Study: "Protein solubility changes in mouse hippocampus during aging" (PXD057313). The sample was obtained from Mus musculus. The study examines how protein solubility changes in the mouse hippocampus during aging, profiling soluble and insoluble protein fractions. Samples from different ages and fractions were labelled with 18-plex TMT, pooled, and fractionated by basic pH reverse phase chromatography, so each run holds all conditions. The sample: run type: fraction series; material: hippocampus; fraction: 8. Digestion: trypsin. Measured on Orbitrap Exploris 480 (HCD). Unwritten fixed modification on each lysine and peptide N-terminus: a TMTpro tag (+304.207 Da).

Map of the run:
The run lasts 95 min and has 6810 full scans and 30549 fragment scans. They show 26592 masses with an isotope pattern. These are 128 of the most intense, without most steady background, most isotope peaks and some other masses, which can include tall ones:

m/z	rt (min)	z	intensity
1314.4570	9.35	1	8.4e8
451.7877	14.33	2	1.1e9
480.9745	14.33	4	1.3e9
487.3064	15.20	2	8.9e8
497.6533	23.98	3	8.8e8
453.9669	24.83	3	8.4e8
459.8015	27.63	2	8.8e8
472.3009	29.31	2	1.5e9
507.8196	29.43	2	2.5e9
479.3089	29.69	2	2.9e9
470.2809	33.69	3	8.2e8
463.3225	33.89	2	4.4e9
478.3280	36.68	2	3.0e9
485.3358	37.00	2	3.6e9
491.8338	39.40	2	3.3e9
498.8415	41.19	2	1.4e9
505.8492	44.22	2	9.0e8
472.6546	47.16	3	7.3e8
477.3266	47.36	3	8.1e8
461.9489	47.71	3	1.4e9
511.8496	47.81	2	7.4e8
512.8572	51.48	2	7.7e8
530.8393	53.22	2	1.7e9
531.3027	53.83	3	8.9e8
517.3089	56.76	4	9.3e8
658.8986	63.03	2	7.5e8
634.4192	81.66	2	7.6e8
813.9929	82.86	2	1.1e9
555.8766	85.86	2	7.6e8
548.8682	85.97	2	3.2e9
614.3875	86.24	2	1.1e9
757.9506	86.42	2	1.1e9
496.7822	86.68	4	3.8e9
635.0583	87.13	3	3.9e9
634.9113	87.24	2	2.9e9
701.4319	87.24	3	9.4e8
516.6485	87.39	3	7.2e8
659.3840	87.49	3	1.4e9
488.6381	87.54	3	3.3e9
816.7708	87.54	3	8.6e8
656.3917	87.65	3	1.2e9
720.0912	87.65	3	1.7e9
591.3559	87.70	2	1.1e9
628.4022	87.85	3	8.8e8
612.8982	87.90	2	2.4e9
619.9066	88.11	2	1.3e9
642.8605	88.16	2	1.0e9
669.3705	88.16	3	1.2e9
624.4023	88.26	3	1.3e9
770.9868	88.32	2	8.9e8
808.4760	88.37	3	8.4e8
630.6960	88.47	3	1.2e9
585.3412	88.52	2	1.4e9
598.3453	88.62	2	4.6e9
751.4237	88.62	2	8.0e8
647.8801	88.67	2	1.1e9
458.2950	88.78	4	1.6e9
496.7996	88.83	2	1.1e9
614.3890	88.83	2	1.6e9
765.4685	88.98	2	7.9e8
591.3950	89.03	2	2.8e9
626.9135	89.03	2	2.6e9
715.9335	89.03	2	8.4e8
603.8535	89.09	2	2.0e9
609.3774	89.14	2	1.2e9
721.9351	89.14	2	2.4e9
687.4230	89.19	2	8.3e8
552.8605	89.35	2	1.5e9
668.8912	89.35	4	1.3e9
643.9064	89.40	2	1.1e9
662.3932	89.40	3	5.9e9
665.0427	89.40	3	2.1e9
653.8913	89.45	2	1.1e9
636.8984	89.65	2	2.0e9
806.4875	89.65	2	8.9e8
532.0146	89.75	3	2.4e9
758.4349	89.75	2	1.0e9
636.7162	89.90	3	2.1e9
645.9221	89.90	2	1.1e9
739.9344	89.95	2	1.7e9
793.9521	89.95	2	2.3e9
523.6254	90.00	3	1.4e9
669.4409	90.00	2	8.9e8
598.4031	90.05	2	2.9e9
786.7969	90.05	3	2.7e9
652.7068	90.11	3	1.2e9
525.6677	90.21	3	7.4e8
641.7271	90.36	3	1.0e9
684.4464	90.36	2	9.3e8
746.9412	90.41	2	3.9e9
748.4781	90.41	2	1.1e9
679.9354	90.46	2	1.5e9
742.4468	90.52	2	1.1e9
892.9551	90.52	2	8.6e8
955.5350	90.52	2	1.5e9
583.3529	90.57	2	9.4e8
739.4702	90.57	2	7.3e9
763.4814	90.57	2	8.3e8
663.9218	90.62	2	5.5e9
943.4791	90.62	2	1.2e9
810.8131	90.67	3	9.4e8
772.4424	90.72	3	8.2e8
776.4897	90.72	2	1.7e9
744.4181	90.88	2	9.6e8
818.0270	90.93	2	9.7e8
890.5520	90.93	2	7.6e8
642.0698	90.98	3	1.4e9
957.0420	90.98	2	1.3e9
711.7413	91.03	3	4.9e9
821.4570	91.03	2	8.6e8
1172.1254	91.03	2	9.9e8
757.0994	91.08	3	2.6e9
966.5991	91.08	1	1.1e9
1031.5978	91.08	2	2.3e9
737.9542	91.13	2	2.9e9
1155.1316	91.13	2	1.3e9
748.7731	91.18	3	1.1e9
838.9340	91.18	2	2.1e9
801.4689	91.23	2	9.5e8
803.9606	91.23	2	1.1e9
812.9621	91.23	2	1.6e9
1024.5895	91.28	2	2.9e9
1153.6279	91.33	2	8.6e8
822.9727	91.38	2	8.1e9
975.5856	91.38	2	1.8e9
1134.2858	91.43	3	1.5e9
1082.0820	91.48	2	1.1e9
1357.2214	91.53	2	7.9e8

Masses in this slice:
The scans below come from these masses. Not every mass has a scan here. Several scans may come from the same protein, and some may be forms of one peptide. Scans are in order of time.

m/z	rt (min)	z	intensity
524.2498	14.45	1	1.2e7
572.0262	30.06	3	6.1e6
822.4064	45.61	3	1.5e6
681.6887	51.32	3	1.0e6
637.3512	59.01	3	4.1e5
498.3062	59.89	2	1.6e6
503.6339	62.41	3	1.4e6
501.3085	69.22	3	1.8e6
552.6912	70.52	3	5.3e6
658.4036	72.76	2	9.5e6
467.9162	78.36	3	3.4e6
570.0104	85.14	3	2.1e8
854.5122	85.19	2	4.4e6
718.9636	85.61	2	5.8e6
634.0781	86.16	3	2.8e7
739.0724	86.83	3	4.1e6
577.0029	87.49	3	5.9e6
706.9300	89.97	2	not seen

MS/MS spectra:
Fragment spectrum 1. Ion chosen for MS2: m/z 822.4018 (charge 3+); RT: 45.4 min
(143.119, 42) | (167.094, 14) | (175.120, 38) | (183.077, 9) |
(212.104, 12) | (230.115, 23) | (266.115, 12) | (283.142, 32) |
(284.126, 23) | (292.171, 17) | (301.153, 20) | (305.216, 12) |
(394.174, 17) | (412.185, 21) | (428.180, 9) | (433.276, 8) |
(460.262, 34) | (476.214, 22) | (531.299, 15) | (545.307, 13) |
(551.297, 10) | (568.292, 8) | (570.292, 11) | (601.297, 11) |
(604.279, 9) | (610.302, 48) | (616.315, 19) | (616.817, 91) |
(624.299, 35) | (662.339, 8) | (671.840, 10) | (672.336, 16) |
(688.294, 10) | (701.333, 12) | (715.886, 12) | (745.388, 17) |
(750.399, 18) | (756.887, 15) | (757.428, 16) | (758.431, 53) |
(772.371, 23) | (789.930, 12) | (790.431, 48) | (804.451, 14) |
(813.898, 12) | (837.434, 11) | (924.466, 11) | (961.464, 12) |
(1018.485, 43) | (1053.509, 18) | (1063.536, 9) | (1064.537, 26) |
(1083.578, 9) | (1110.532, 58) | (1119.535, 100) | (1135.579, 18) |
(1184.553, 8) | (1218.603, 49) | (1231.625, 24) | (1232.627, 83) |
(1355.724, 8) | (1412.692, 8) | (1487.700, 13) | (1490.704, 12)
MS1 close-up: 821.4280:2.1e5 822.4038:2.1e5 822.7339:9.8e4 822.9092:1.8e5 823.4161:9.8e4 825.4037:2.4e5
Ion assignments: [(175.120, "y1 +R"), (545.307, "y4 +LQE"), (745.388, "y6 +AE"), (961.464, "y8 +SE"), (1018.485, "y9 +G"), (1119.535, "y10 +T"), (1218.603, "y11 +V"), (1412.692, "y13 +GH"), (433.276, "b1 +Q"), (750.399, "b4 +TSE"), (837.434, "b5 +S"), (924.466, "b6 +S"), (1053.509, "b7 +E"), (1110.532, "b8 +G"), (624.299, "b9²⁺ +H"), (601.297, "y11-NH3²⁺"), (1487.700, "b12-NH3"), (305.216, "cleaved tag")]
Call: QTSESSEGHVTGSEAELQER
Probability correct: 0.99
Protein: Receptor tyrosine-protein kinase erbB-3 (Erbb3, Q61526)

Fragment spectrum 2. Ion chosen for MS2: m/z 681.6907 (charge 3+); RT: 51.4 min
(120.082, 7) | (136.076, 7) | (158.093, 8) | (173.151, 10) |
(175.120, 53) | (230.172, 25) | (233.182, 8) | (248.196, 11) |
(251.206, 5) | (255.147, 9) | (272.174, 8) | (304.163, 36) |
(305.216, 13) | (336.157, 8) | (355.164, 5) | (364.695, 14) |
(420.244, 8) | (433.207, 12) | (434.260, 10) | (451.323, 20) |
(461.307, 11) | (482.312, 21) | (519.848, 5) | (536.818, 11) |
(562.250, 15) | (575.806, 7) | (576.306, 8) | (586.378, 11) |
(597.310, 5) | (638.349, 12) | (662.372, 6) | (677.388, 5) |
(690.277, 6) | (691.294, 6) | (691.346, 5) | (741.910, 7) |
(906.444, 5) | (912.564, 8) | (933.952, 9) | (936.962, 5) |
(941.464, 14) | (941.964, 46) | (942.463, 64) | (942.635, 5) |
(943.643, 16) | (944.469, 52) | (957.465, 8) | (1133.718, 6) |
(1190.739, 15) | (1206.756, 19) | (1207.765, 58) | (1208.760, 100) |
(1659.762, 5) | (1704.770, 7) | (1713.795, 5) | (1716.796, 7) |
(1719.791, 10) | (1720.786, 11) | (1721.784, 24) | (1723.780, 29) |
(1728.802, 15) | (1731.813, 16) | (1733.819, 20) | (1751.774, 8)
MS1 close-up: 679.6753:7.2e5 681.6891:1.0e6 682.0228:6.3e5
Ion assignments: [(175.120, "y1 +R"), (304.163, "y2 +E"), (433.207, "y3 +E"), (562.250, "y4 +E"), (691.294, "y5 +E"), (691.346, "y8²⁺ +EKE"), (434.260, "b1 +E"), (662.372, "b3 +VE"), (158.093, "y1-NH3"), (305.216, "cleaved tag")]
Call: EVEEKEEEEER
Probability correct: 0.99
Protein: SH3 domain-binding protein 5 (Sh3bp5, Q9Z131)

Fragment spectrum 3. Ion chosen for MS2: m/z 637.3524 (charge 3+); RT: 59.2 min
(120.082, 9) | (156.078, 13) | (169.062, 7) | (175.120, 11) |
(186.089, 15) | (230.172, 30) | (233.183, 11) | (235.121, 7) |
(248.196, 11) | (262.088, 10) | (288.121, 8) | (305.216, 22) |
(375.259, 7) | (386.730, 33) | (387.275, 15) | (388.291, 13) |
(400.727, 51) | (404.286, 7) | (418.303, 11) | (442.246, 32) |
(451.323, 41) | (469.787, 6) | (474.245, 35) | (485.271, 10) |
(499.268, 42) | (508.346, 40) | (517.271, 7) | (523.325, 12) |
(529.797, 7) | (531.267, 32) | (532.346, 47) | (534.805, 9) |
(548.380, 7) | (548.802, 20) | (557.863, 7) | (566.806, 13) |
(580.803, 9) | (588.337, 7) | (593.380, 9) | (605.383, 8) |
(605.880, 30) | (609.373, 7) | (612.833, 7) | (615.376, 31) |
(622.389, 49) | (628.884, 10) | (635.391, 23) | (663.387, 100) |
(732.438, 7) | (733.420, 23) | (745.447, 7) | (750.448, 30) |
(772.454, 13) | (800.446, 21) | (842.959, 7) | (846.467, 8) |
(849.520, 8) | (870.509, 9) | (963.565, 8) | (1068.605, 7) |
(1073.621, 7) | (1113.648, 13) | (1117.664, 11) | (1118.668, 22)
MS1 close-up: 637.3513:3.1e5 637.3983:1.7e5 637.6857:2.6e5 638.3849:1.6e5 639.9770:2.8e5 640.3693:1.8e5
Ion assignments: [(451.323, "y1 +K"), (508.346, "y2 +G"), (622.389, "y3 +N"), (750.448, "y4 +Q"), (849.520, "y5 +V"), (963.565, "y6 +N"), (418.303, "b1 +L"), (532.346, "b2 +N"), (663.387, "b3 +M"), (800.446, "b4 +H"), (400.727, "b4²⁺"), (474.245, "b5²⁺ +M(ox)"), (531.267, "b6²⁺ +N"), (580.803, "b7²⁺ +V"), (732.438, "y4-H2O"), (733.420, "y4-NH3"), (635.391, "a3"), (772.454, "a4"), (262.088, "int M(ox)N"), (305.216, "cleaved tag")]
Call: LNMHM(ox)NVQNGK
Probability correct: 0.99
Protein: Amyloid-beta precursor protein (App, P12023)

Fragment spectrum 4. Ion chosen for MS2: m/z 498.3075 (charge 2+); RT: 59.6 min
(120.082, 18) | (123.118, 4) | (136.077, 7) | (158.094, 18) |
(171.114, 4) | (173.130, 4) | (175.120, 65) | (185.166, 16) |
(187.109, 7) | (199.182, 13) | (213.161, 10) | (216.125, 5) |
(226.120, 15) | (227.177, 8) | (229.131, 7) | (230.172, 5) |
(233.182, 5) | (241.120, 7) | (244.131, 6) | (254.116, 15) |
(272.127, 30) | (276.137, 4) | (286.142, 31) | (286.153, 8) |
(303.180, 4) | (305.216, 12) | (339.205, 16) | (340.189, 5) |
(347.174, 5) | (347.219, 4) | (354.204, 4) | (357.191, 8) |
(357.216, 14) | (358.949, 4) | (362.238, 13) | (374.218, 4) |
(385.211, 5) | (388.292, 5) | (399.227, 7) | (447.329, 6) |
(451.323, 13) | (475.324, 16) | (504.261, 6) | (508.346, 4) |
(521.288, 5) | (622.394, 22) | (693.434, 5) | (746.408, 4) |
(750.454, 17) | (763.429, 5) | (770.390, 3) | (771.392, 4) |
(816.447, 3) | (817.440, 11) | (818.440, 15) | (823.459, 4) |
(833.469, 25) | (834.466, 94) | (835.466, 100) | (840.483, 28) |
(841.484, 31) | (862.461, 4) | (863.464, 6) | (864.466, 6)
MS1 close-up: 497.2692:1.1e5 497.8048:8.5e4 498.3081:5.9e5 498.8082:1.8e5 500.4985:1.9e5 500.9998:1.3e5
Ion assignments: [(175.120, "y1 +R"), (303.180, "y3 +GA"), (374.218, "y4 +A"), (521.288, "y5 +F"), (362.238, "b1 +G"), (475.324, "b2 +I"), (622.394, "b3 +F"), (693.434, "b4 +A"), (750.454, "b5 +G"), (158.094, "y1-NH3"), (229.131, "y2-NH3"), (286.153, "y3-NH3"), (357.191, "y4-NH3"), (504.261, "y5-NH3"), (447.329, "a2"), (276.137, "int FAG"), (347.174, "int FAGA"), (120.082, "F immonium"), (305.216, "cleaved tag")]
Call: GIFAGAR
Probability correct: 0.99
Protein: E3 ubiquitin-protein ligase MIB1 (Mib1, Q80SY4)

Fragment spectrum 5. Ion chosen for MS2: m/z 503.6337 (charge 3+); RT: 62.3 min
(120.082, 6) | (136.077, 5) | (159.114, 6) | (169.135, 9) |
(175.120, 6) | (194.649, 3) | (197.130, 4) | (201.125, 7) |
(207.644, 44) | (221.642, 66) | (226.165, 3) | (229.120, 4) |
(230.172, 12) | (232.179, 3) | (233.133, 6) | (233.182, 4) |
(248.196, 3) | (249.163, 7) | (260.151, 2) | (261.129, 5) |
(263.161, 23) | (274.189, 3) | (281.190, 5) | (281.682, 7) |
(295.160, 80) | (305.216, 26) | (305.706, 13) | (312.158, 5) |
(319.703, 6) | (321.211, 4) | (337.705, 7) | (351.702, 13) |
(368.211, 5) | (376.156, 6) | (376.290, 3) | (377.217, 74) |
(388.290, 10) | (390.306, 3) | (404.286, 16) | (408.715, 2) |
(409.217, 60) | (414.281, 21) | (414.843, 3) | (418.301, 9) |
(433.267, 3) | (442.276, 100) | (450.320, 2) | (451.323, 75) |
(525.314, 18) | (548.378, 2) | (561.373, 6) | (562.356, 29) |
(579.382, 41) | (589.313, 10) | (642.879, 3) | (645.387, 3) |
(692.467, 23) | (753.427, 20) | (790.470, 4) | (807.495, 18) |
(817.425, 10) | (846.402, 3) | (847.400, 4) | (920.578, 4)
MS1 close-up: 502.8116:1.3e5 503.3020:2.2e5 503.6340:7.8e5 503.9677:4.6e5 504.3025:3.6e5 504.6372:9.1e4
Ion assignments: [(451.323, "y1 +K"), (226.165, "y1²⁺"), (579.382, "y2 +Q"), (692.467, "y3 +L"), (807.495, "y4 +D"), (920.578, "y5 +L"), (442.276, "b1 +H"), (221.642, "b1²⁺"), (589.313, "b2 +M(ox)"), (295.160, "b2²⁺"), (351.702, "b3²⁺ +L"), (817.425, "b4 +D"), (409.217, "b4²⁺"), (561.373, "y2-H2O"), (562.356, "y2-NH3"), (281.682, "y2-NH3²⁺"), (790.470, "y4-NH3"), (525.314, "b2-CH4SO"), (753.427, "b4-CH4SO"), (414.281, "a1"), (201.125, "int LD-CO"), (229.120, "int LD"), (233.133, "int M(ox)L-CO"), (261.129, "int M(ox)L"), (376.156, "int M(ox)LD"), (305.216, "cleaved tag")]
Call: HM(ox)LDLQK
Probability correct: 0.99
Protein: Endophilin-B2 (Sh3glb2, Q8R3V5)

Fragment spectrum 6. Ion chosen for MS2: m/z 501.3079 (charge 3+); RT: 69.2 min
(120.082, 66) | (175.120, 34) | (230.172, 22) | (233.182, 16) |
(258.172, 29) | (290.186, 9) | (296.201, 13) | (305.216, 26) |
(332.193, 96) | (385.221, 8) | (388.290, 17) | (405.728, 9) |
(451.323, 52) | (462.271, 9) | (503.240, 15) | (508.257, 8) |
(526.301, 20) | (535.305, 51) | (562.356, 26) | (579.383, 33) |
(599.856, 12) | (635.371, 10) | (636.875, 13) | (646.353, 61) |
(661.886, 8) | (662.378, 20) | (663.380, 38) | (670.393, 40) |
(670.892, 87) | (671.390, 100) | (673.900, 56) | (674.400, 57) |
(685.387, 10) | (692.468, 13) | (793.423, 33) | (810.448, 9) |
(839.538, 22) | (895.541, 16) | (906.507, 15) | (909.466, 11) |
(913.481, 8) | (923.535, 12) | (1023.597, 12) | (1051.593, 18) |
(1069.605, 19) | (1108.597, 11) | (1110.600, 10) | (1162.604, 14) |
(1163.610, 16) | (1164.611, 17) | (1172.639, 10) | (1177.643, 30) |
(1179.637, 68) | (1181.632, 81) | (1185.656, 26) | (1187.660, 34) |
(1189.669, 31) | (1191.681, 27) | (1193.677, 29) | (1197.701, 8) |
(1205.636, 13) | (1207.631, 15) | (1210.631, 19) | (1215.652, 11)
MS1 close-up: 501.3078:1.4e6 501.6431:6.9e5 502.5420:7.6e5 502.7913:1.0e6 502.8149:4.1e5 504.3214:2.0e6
Ion assignments: [(451.323, "y1 +K"), (579.383, "y2 +Q"), (692.468, "y3 +L"), (839.538, "y4 +F"), (663.380, "b3 +RSD"), (332.193, "b3²⁺"), (810.448, "b4 +F"), (405.728, "b4²⁺"), (923.535, "b5 +L"), (462.271, "b5²⁺"), (1051.593, "b6 +Q"), (526.301, "b6²⁺"), (562.356, "y2-NH3"), (1023.597, "y6-H2O"), (646.353, "b3-NH3"), (793.423, "b4-NH3"), (906.507, "b5-NH3"), (895.541, "a5"), (120.082, "F immonium"), (305.216, "cleaved tag")]
Call: RSDFLQK
Probability correct: 0.90
Protein: Taperin (Tprn, A2AI08)

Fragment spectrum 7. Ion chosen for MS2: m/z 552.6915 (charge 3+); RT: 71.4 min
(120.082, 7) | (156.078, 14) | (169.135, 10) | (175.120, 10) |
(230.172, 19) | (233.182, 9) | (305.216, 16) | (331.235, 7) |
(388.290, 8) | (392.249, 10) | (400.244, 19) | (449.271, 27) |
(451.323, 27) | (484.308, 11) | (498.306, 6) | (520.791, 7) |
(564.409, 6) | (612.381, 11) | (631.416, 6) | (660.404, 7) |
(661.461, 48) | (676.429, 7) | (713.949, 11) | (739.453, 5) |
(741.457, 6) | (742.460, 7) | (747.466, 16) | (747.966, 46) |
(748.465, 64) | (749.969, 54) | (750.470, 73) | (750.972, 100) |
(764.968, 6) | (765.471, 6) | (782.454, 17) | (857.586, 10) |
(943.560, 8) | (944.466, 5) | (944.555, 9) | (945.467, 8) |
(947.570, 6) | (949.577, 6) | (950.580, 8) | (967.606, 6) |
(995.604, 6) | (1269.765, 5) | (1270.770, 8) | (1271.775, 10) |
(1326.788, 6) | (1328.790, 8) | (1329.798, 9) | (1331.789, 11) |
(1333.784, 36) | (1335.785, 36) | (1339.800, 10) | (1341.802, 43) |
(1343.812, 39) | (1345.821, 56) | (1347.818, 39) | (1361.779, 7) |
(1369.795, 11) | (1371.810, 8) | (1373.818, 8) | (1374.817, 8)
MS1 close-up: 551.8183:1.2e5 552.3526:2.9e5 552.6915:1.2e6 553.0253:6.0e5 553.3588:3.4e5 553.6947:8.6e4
Ion assignments: [(451.323, "y1 +K"), (564.409, "y2 +L"), (661.461, "y3 +P"), (331.235, "y3²⁺"), (857.586, "y5 +PV"), (392.249, "b1 +S"), (449.271, "b2 +G"), (400.244, "b5²⁺ +PPR"), (995.604, "b7 +PV"), (498.306, "b7²⁺"), (782.454, "b5-NH3"), (967.606, "a7"), (305.216, "cleaved tag")]
Call: SGPPRPVPLK
Probability correct: 0.99
Protein: NADP-dependent malic enzyme, mitochondrial (Me3, Q8BMF3)

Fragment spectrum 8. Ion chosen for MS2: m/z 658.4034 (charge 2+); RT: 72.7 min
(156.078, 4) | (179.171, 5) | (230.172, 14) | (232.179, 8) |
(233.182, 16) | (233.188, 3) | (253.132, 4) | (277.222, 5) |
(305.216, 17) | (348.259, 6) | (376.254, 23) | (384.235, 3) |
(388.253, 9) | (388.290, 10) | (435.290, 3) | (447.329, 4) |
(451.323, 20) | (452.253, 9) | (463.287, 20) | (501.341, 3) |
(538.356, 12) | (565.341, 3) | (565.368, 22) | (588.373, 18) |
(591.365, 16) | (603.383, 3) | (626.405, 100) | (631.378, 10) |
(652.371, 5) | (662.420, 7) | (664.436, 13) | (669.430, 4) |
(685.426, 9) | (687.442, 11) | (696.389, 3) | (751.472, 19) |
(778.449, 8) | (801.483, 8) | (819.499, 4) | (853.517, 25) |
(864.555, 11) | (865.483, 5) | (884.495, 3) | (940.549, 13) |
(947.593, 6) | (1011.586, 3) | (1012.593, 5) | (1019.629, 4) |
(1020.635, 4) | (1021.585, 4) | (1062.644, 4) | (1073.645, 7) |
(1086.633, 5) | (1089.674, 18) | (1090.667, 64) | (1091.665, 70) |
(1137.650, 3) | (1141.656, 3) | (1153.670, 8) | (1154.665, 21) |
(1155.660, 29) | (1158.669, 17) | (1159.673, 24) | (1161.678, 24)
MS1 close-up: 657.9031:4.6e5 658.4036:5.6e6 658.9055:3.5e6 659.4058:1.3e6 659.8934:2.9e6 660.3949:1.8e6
Ion assignments: [(451.323, "y1 +K"), (538.356, "y2 +S"), (685.426, "y3 +F"), (853.517, "y5 +PA"), (940.549, "y6 +S"), (376.254, "b1 +A"), (463.287, "b2 +S"), (631.378, "b4 +PA"), (778.449, "b5 +F"), (865.483, "b6 +S"), (348.259, "a1"), (435.290, "a2"), (603.383, "a4"), (305.216, "cleaved tag")]
Call: ASPAFSK
Probability correct: 0.98
Protein: Ubiquitin thioesterase OTU1 (Yod1, Q8CB27)

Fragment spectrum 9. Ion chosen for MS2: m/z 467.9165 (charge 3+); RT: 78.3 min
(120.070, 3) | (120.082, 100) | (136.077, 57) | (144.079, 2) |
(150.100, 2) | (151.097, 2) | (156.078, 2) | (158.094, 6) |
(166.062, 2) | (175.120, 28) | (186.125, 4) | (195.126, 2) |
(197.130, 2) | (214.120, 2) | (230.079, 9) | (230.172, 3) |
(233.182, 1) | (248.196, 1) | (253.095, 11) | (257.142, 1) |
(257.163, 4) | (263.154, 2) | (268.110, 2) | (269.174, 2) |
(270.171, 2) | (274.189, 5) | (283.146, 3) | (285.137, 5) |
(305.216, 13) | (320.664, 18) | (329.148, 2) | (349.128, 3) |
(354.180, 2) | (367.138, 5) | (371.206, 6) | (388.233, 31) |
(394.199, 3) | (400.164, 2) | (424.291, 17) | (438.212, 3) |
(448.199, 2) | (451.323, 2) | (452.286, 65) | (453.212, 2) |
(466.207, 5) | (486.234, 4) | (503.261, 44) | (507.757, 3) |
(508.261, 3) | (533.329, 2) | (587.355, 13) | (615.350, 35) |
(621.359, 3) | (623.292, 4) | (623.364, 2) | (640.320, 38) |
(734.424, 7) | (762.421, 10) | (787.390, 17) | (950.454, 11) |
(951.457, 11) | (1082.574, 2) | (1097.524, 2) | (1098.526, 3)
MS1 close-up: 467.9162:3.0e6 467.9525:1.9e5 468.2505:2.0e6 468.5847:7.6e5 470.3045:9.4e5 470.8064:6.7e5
Ion assignments: [(175.120, "y1 +R"), (274.189, "y2 +V"), (388.233, "y3 +N"), (503.261, "y4 +D"), (640.320, "y5 +H"), (320.664, "y5²⁺"), (787.390, "y6 +F"), (394.199, "y6²⁺"), (950.454, "y7 +Y"), (452.286, "b1 +F"), (615.350, "b2 +Y"), (762.421, "b3 +F"), (507.757, "b5²⁺ +HD"), (158.094, "y1-NH3"), (257.163, "y2-NH3"), (371.206, "y3-NH3"), (486.234, "y4-NH3"), (623.292, "y5-NH3"), (424.291, "a1"), (587.355, "a2"), (734.424, "a3"), (186.125, "int NV-CO"), (214.120, "int NV"), (230.079, "int DN"), (253.095, "int HD"), (257.142, "int FH-CO"), (285.137, "int FH"), (329.148, "int DNV"), (367.138, "int HDN"), (400.164, "int FHD"), (448.199, "int YFH"), (466.207, "int HDNV"), (120.082, "F immonium"), (136.077, "Y immonium"), (305.216, "cleaved tag"), (508.261, "b5²⁺+i"), (951.457, "y7+i")]
Call: FYFHDNVR
Probability correct: 0.99
Protein: Ran-binding protein 6 (Ranbp6, Q8BIV3)

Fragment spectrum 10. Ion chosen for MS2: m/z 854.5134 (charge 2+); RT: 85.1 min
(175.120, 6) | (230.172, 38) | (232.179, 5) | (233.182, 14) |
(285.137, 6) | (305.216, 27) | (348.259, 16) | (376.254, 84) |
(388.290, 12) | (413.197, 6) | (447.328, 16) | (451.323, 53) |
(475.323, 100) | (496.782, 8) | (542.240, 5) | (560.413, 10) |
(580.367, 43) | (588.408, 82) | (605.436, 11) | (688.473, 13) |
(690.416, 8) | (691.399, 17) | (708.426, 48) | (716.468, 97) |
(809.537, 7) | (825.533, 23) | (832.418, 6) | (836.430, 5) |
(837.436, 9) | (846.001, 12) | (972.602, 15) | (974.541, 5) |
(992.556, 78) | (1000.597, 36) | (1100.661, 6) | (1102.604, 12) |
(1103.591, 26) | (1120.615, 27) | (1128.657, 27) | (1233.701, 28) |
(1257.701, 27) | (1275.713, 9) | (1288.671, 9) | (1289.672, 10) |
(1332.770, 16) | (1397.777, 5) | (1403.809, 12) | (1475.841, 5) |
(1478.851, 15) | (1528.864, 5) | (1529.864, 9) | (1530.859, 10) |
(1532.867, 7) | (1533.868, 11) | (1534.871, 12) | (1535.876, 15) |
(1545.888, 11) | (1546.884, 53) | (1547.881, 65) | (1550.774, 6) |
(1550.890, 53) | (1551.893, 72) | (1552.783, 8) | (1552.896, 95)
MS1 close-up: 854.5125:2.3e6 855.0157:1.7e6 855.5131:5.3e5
Ion assignments: [(451.323, "y1 +K"), (580.367, "y2 +E"), (708.426, "y3 +Q"), (992.556, "y5 +HF"), (496.782, "y5²⁺"), (1120.615, "y6 +Q"), (1233.701, "y7 +I"), (1332.770, "y8 +V"), (376.254, "b1 +A"), (475.323, "b2 +V"), (588.408, "b3 +I"), (716.468, "b4 +Q"), (1000.597, "b6 +HF"), (1128.657, "b7 +Q"), (1257.701, "b8 +E"), (690.416, "y3-H2O"), (691.399, "y3-NH3"), (974.541, "y5-H2O"), (1102.604, "y6-H2O"), (1103.591, "y6-NH3"), (348.259, "a1"), (447.328, "a2"), (560.413, "a3"), (688.473, "a4"), (972.602, "a6"), (1100.661, "a7"), (846.001, "precursor-NH3²⁺"), (285.137, "int HF"), (413.197, "int QHF"), (542.240, "int HFQE"), (305.216, "cleaved tag")]
Call: AVIQHFQEK
Probability correct: 0.99
Protein: Amyloid-beta precursor protein (App, P12023)

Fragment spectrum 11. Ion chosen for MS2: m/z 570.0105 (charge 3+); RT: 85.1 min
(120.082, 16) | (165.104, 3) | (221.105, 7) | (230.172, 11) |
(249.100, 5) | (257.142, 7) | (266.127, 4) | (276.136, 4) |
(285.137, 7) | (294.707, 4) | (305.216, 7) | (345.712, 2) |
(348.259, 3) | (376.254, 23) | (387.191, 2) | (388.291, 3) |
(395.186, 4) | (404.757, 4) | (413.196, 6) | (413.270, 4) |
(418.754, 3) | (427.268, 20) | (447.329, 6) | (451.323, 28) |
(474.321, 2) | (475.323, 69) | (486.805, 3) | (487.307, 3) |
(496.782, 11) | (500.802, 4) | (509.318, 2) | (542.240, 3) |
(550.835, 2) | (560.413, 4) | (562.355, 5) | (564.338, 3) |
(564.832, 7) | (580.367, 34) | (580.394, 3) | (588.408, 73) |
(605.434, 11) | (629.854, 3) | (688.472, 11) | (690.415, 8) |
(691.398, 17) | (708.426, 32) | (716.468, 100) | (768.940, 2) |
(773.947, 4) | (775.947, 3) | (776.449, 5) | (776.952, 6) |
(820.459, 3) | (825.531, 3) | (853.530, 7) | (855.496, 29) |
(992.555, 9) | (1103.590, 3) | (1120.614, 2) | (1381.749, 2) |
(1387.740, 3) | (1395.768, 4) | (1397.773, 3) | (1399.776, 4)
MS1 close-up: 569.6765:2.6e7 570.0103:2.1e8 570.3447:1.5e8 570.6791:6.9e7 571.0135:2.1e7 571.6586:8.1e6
Same neutral mass as scan 10, in a different charge state and at about the same time. Recurring here: that scan's b3, b4, y1, y2, y3, y5, y5²⁺ and y6.
Ion assignments: [(451.323, "y1 +K"), (580.367, "y2 +E"), (708.426, "y3 +Q"), (855.496, "y4 +F"), (992.555, "y5 +H"), (496.782, "y5²⁺"), (1120.614, "y6 +Q"), (376.254, "b1 +A"), (475.323, "b2 +V"), (588.408, "b3 +I"), (716.468, "b4 +Q"), (853.530, "b5 +H"), (427.268, "b5²⁺"), (500.802, "b6²⁺ +F"), (564.832, "b7²⁺ +Q"), (562.355, "y2-H2O"), (690.415, "y3-H2O"), (691.398, "y3-NH3"), (345.712, "y3-H2O²⁺"), (1103.590, "y6-NH3"), (418.754, "b5-NH3²⁺"), (348.259, "a1"), (447.329, "a2"), (560.413, "a3"), (688.472, "a4"), (825.531, "a5"), (564.338, "precursor-NH3³⁺"), (257.142, "int HF-CO"), (266.127, "int QH"), (276.136, "int FQ"), (285.137, "int HF"), (413.196, "int QHF"), (542.240, "int HFQE"), (120.082, "F immonium"), (305.216, "cleaved tag")]
Call: AVIQHFQEK
Probability correct: 0.99
Protein: Amyloid-beta precursor protein (App, P12023)

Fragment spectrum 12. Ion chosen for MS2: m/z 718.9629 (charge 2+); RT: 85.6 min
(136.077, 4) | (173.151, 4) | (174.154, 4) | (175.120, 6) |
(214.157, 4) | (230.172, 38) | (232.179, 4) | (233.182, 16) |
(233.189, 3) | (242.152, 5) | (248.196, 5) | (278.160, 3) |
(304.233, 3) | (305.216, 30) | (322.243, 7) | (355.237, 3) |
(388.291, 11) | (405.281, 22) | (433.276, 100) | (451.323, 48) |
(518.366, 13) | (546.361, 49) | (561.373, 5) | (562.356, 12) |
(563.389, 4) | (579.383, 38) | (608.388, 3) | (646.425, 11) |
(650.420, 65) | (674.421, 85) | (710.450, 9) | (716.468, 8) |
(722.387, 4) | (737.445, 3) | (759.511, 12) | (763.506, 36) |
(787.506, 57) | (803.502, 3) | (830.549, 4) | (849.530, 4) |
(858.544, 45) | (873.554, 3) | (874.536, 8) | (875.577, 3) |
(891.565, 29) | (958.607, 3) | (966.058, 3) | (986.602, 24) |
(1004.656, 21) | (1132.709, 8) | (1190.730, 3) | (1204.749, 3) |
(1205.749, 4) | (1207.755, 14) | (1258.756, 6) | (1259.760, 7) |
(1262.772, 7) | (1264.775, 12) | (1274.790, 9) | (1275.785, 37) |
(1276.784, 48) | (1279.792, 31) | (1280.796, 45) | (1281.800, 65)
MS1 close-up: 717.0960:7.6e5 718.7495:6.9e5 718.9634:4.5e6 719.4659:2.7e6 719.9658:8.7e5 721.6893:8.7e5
Ion assignments: [(451.323, "y1 +K"), (579.383, "y2 +Q"), (650.420, "y3 +A"), (763.506, "y4 +L"), (891.565, "y5 +Q"), (1004.656, "y6 +I"), (433.276, "b1 +Q"), (546.361, "b2 +I"), (674.421, "b3 +Q"), (787.506, "b4 +L"), (858.544, "b5 +A"), (986.602, "b6 +Q"), (561.373, "y2-H2O"), (562.356, "y2-NH3"), (874.536, "y5-NH3"), (405.281, "a1"), (518.366, "a2"), (646.425, "a3"), (759.511, "a4"), (830.549, "a5"), (958.607, "a6"), (710.450, "precursor-NH3²⁺"), (214.157, "int IQ-CO"), (242.152, "int IQ"), (355.237, "int IQL"), (305.216, "cleaved tag")]
Call: QIQLAQK
Probability correct: 0.99
Protein: Hepatocyte growth factor-regulated tyrosine kinase substrate (Hgs, Q99LI8)

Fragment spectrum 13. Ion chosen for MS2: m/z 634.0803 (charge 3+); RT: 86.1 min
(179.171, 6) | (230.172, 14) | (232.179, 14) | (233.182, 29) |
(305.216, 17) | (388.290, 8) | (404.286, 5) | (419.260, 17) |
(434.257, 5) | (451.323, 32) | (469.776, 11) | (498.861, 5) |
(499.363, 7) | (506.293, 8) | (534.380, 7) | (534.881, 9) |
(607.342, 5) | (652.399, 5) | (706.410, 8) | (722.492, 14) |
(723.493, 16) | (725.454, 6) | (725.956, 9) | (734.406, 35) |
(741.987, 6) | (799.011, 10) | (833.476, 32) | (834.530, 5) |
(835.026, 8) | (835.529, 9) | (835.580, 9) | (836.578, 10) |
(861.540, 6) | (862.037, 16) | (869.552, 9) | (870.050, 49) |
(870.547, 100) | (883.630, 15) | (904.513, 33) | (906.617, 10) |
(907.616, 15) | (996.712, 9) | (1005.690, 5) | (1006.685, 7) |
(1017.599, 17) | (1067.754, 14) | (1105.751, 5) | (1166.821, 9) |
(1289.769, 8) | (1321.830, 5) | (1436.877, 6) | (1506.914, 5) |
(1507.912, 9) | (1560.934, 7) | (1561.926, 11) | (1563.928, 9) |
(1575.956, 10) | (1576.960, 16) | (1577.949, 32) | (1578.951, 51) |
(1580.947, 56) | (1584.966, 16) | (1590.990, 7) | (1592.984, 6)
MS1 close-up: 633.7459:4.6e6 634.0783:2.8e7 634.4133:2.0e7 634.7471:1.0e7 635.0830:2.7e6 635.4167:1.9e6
Ion assignments: [(451.323, "y1 +K"), (883.630, "y2 +K"), (996.712, "y3 +I"), (498.861, "y3²⁺"), (1067.754, "y4 +A"), (534.380, "y4²⁺"), (1166.821, "y5 +V"), (419.260, "b1 +N"), (506.293, "b2 +S"), (734.406, "b4 +EV"), (833.476, "b5 +V"), (904.513, "b6 +A"), (1017.599, "b7 +I"), (725.454, "b8²⁺ +K"), (607.342, "a3"), (706.410, "a4"), (305.216, "cleaved tag"), (534.881, "y4²⁺+i"), (725.956, "b8²⁺+i")]
Call: NSEVVAIKK
Probability correct: 0.99
Protein: Serine/threonine-protein kinase TAO2 (Taok2, Q6ZQ29)

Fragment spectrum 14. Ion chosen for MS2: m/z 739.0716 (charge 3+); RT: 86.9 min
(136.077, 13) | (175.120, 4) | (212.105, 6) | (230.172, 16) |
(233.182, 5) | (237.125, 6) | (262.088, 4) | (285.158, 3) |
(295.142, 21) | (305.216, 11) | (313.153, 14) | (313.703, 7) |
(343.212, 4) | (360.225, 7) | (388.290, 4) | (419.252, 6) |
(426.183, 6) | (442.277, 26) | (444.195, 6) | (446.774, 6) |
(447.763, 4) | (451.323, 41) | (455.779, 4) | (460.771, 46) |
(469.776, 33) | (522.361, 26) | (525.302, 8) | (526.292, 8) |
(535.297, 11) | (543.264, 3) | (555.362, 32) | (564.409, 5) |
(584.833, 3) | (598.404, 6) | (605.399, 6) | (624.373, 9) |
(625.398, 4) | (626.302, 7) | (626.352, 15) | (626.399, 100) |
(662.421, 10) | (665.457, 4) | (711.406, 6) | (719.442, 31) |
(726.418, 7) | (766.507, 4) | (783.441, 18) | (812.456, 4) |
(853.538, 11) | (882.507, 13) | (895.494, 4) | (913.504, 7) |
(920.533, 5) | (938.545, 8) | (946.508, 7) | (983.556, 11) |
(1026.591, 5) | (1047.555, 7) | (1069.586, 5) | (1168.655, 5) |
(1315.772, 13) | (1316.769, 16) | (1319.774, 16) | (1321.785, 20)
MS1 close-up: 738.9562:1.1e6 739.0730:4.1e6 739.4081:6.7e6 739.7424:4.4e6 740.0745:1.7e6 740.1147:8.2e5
Ion assignments: [(451.323, "y1 +K"), (522.361, "y2 +A"), (726.418, "y4 +GM(ox)"), (783.441, "y5 +G"), (946.508, "y6 +Y"), (1047.555, "y7 +T"), (442.277, "b1 +H"), (555.362, "b2 +L"), (626.399, "b3 +A"), (313.703, "b3²⁺"), (419.252, "b6²⁺ +PGG"), (938.545, "b7 +T"), (469.776, "b7²⁺"), (1069.586, "b8 +M"), (535.297, "b8²⁺"), (1168.655, "b9 +V"), (584.833, "b9²⁺"), (605.399, "y3-CH4SO"), (662.421, "y4-CH4SO"), (719.442, "y5-CH4SO"), (882.507, "y6-CH4SO"), (983.556, "y7-CH4SO"), (920.533, "b7-H2O"), (460.771, "b7-H2O²⁺"), (526.292, "b8-H2O²⁺"), (626.352, "b10-H2O²⁺"), (598.404, "a3"), (212.105, "int PGG"), (262.088, "int GGM(ox)"), (313.153, "int PGGT"), (444.195, "int PGGTM"), (543.264, "int PGGTMV"), (136.077, "Y immonium"), (305.216, "cleaved tag")]
Call: HLAPGGTMVTYGGM(ox)AK
Probability correct: 0.99
Protein: Enoyl-[acyl-carrier-protein] reductase, mitochondrial (Mecr, Q9DCS3)

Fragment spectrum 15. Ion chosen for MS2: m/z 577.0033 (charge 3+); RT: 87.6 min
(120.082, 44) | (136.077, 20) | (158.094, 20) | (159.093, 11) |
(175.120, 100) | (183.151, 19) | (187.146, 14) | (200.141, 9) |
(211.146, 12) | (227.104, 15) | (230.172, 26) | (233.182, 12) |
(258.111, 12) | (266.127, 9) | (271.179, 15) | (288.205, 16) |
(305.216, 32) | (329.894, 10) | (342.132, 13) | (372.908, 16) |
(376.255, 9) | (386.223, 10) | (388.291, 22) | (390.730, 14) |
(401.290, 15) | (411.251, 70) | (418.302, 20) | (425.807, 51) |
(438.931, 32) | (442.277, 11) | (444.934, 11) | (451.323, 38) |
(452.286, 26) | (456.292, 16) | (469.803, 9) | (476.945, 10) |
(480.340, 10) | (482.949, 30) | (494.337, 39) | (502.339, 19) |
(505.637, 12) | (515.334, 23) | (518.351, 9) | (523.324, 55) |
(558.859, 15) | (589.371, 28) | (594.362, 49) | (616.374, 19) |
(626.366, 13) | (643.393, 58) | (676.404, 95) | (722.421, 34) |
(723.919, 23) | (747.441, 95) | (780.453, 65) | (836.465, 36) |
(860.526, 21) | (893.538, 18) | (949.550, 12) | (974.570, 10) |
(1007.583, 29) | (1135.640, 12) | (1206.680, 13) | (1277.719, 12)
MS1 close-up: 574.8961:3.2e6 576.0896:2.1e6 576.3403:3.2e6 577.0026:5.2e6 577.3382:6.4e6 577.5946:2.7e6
Ion assignments: [(175.120, "y1 +R"), (288.205, "y2 +I"), (401.290, "y3 +L"), (515.334, "y4 +N"), (643.393, "y5 +Q"), (780.453, "y6 +H"), (390.730, "y6²⁺"), (893.538, "y7 +L"), (1007.583, "y8 +N"), (1135.640, "y9 +Q"), (1206.680, "y10 +A"), (1277.719, "y11 +A"), (452.286, "b1 +F"), (523.324, "b2 +A"), (594.362, "b3 +A"), (722.421, "b4 +Q"), (836.465, "b5 +N"), (949.550, "b6 +L"), (158.094, "y1-NH3"), (271.179, "y2-NH3"), (626.366, "y5-NH3"), (266.127, "int HQ"), (120.082, "F immonium"), (305.216, "cleaved tag")]
Call: FAAQNLHQNLIR
Probability correct: 0.99
Protein: Integrin-linked kinase-associated serine/threonine phosphatase 2C (Ilkap, Q8R0F6)

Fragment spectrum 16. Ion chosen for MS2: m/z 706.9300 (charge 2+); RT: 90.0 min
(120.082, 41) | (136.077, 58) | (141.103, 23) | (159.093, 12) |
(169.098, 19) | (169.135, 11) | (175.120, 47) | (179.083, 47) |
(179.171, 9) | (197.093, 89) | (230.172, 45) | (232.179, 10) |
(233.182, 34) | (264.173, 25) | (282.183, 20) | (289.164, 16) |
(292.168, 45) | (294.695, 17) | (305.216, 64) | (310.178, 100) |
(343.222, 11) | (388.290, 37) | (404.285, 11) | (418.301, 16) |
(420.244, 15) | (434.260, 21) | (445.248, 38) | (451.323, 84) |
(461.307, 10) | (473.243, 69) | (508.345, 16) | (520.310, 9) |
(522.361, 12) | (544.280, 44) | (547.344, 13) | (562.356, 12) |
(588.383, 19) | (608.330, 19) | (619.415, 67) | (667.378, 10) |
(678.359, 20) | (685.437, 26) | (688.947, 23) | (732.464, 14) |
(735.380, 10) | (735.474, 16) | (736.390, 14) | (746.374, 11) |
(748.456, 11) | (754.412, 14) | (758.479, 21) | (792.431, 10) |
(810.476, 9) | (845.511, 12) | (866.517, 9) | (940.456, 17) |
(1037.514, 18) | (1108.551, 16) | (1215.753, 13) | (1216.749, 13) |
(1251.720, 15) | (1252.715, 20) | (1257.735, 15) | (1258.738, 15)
Ion assignments: [(451.323, "y1 +K"), (508.345, "y2 +G"), (735.474, "y5 +GGI"), (866.517, "y6 +M"), (434.260, "b1 +E"), (547.344, "b2 +L"), (792.431, "b5 +MGG"), (305.216, "cleaved tag")]
Call: ELMGGIGK
Probability correct: 0.90
Protein: Reactive oxygen species modulator 1 (Romo1, P60603)

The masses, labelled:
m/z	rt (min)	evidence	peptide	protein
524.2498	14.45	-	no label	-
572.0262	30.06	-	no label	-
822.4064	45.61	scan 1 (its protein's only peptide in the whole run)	QTSESSEGHVTGSEAELQER	Erbb3 (rests on one peptide)
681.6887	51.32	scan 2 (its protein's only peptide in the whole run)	EVEEKEEEEER	Sh3bp5 (rests on one peptide)
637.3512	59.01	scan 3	LNMHM(ox)NVQNGK	App
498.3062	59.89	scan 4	GIFAGAR	Mib1
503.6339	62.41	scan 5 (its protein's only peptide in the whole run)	HM(ox)LDLQK	Sh3glb2 (rests on one peptide)
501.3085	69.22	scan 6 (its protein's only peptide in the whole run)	RSDFLQK	Tprn (rests on one peptide)
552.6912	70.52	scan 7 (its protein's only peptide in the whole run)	SGPPRPVPLK	Me3 (rests on one peptide)
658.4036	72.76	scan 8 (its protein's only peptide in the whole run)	ASPAFSK	Yod1 (rests on one peptide)
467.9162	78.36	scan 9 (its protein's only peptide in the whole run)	FYFHDNVR	Ranbp6 (rests on one peptide)
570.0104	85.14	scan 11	AVIQHFQEK	App
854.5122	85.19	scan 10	AVIQHFQEK	App
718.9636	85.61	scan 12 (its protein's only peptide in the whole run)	QIQLAQK	Hgs (rests on one peptide)
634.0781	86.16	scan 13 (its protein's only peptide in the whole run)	NSEVVAIKK	Taok2 (rests on one peptide)
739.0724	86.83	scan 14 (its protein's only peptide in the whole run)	HLAPGGTMVTYGGM(ox)AK	Mecr (rests on one peptide)
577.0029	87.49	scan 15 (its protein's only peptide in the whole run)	FAAQNLHQNLIR	Ilkap (rests on one peptide)
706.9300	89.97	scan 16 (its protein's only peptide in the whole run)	ELMGGIGK	Romo1 (rests on one peptide)

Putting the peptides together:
- Scans 3, 10 and 11: 2 peptides of Amyloid-beta precursor protein (App, P12023). These scans cover residues 41-51 and 430-438 of its 770 residues.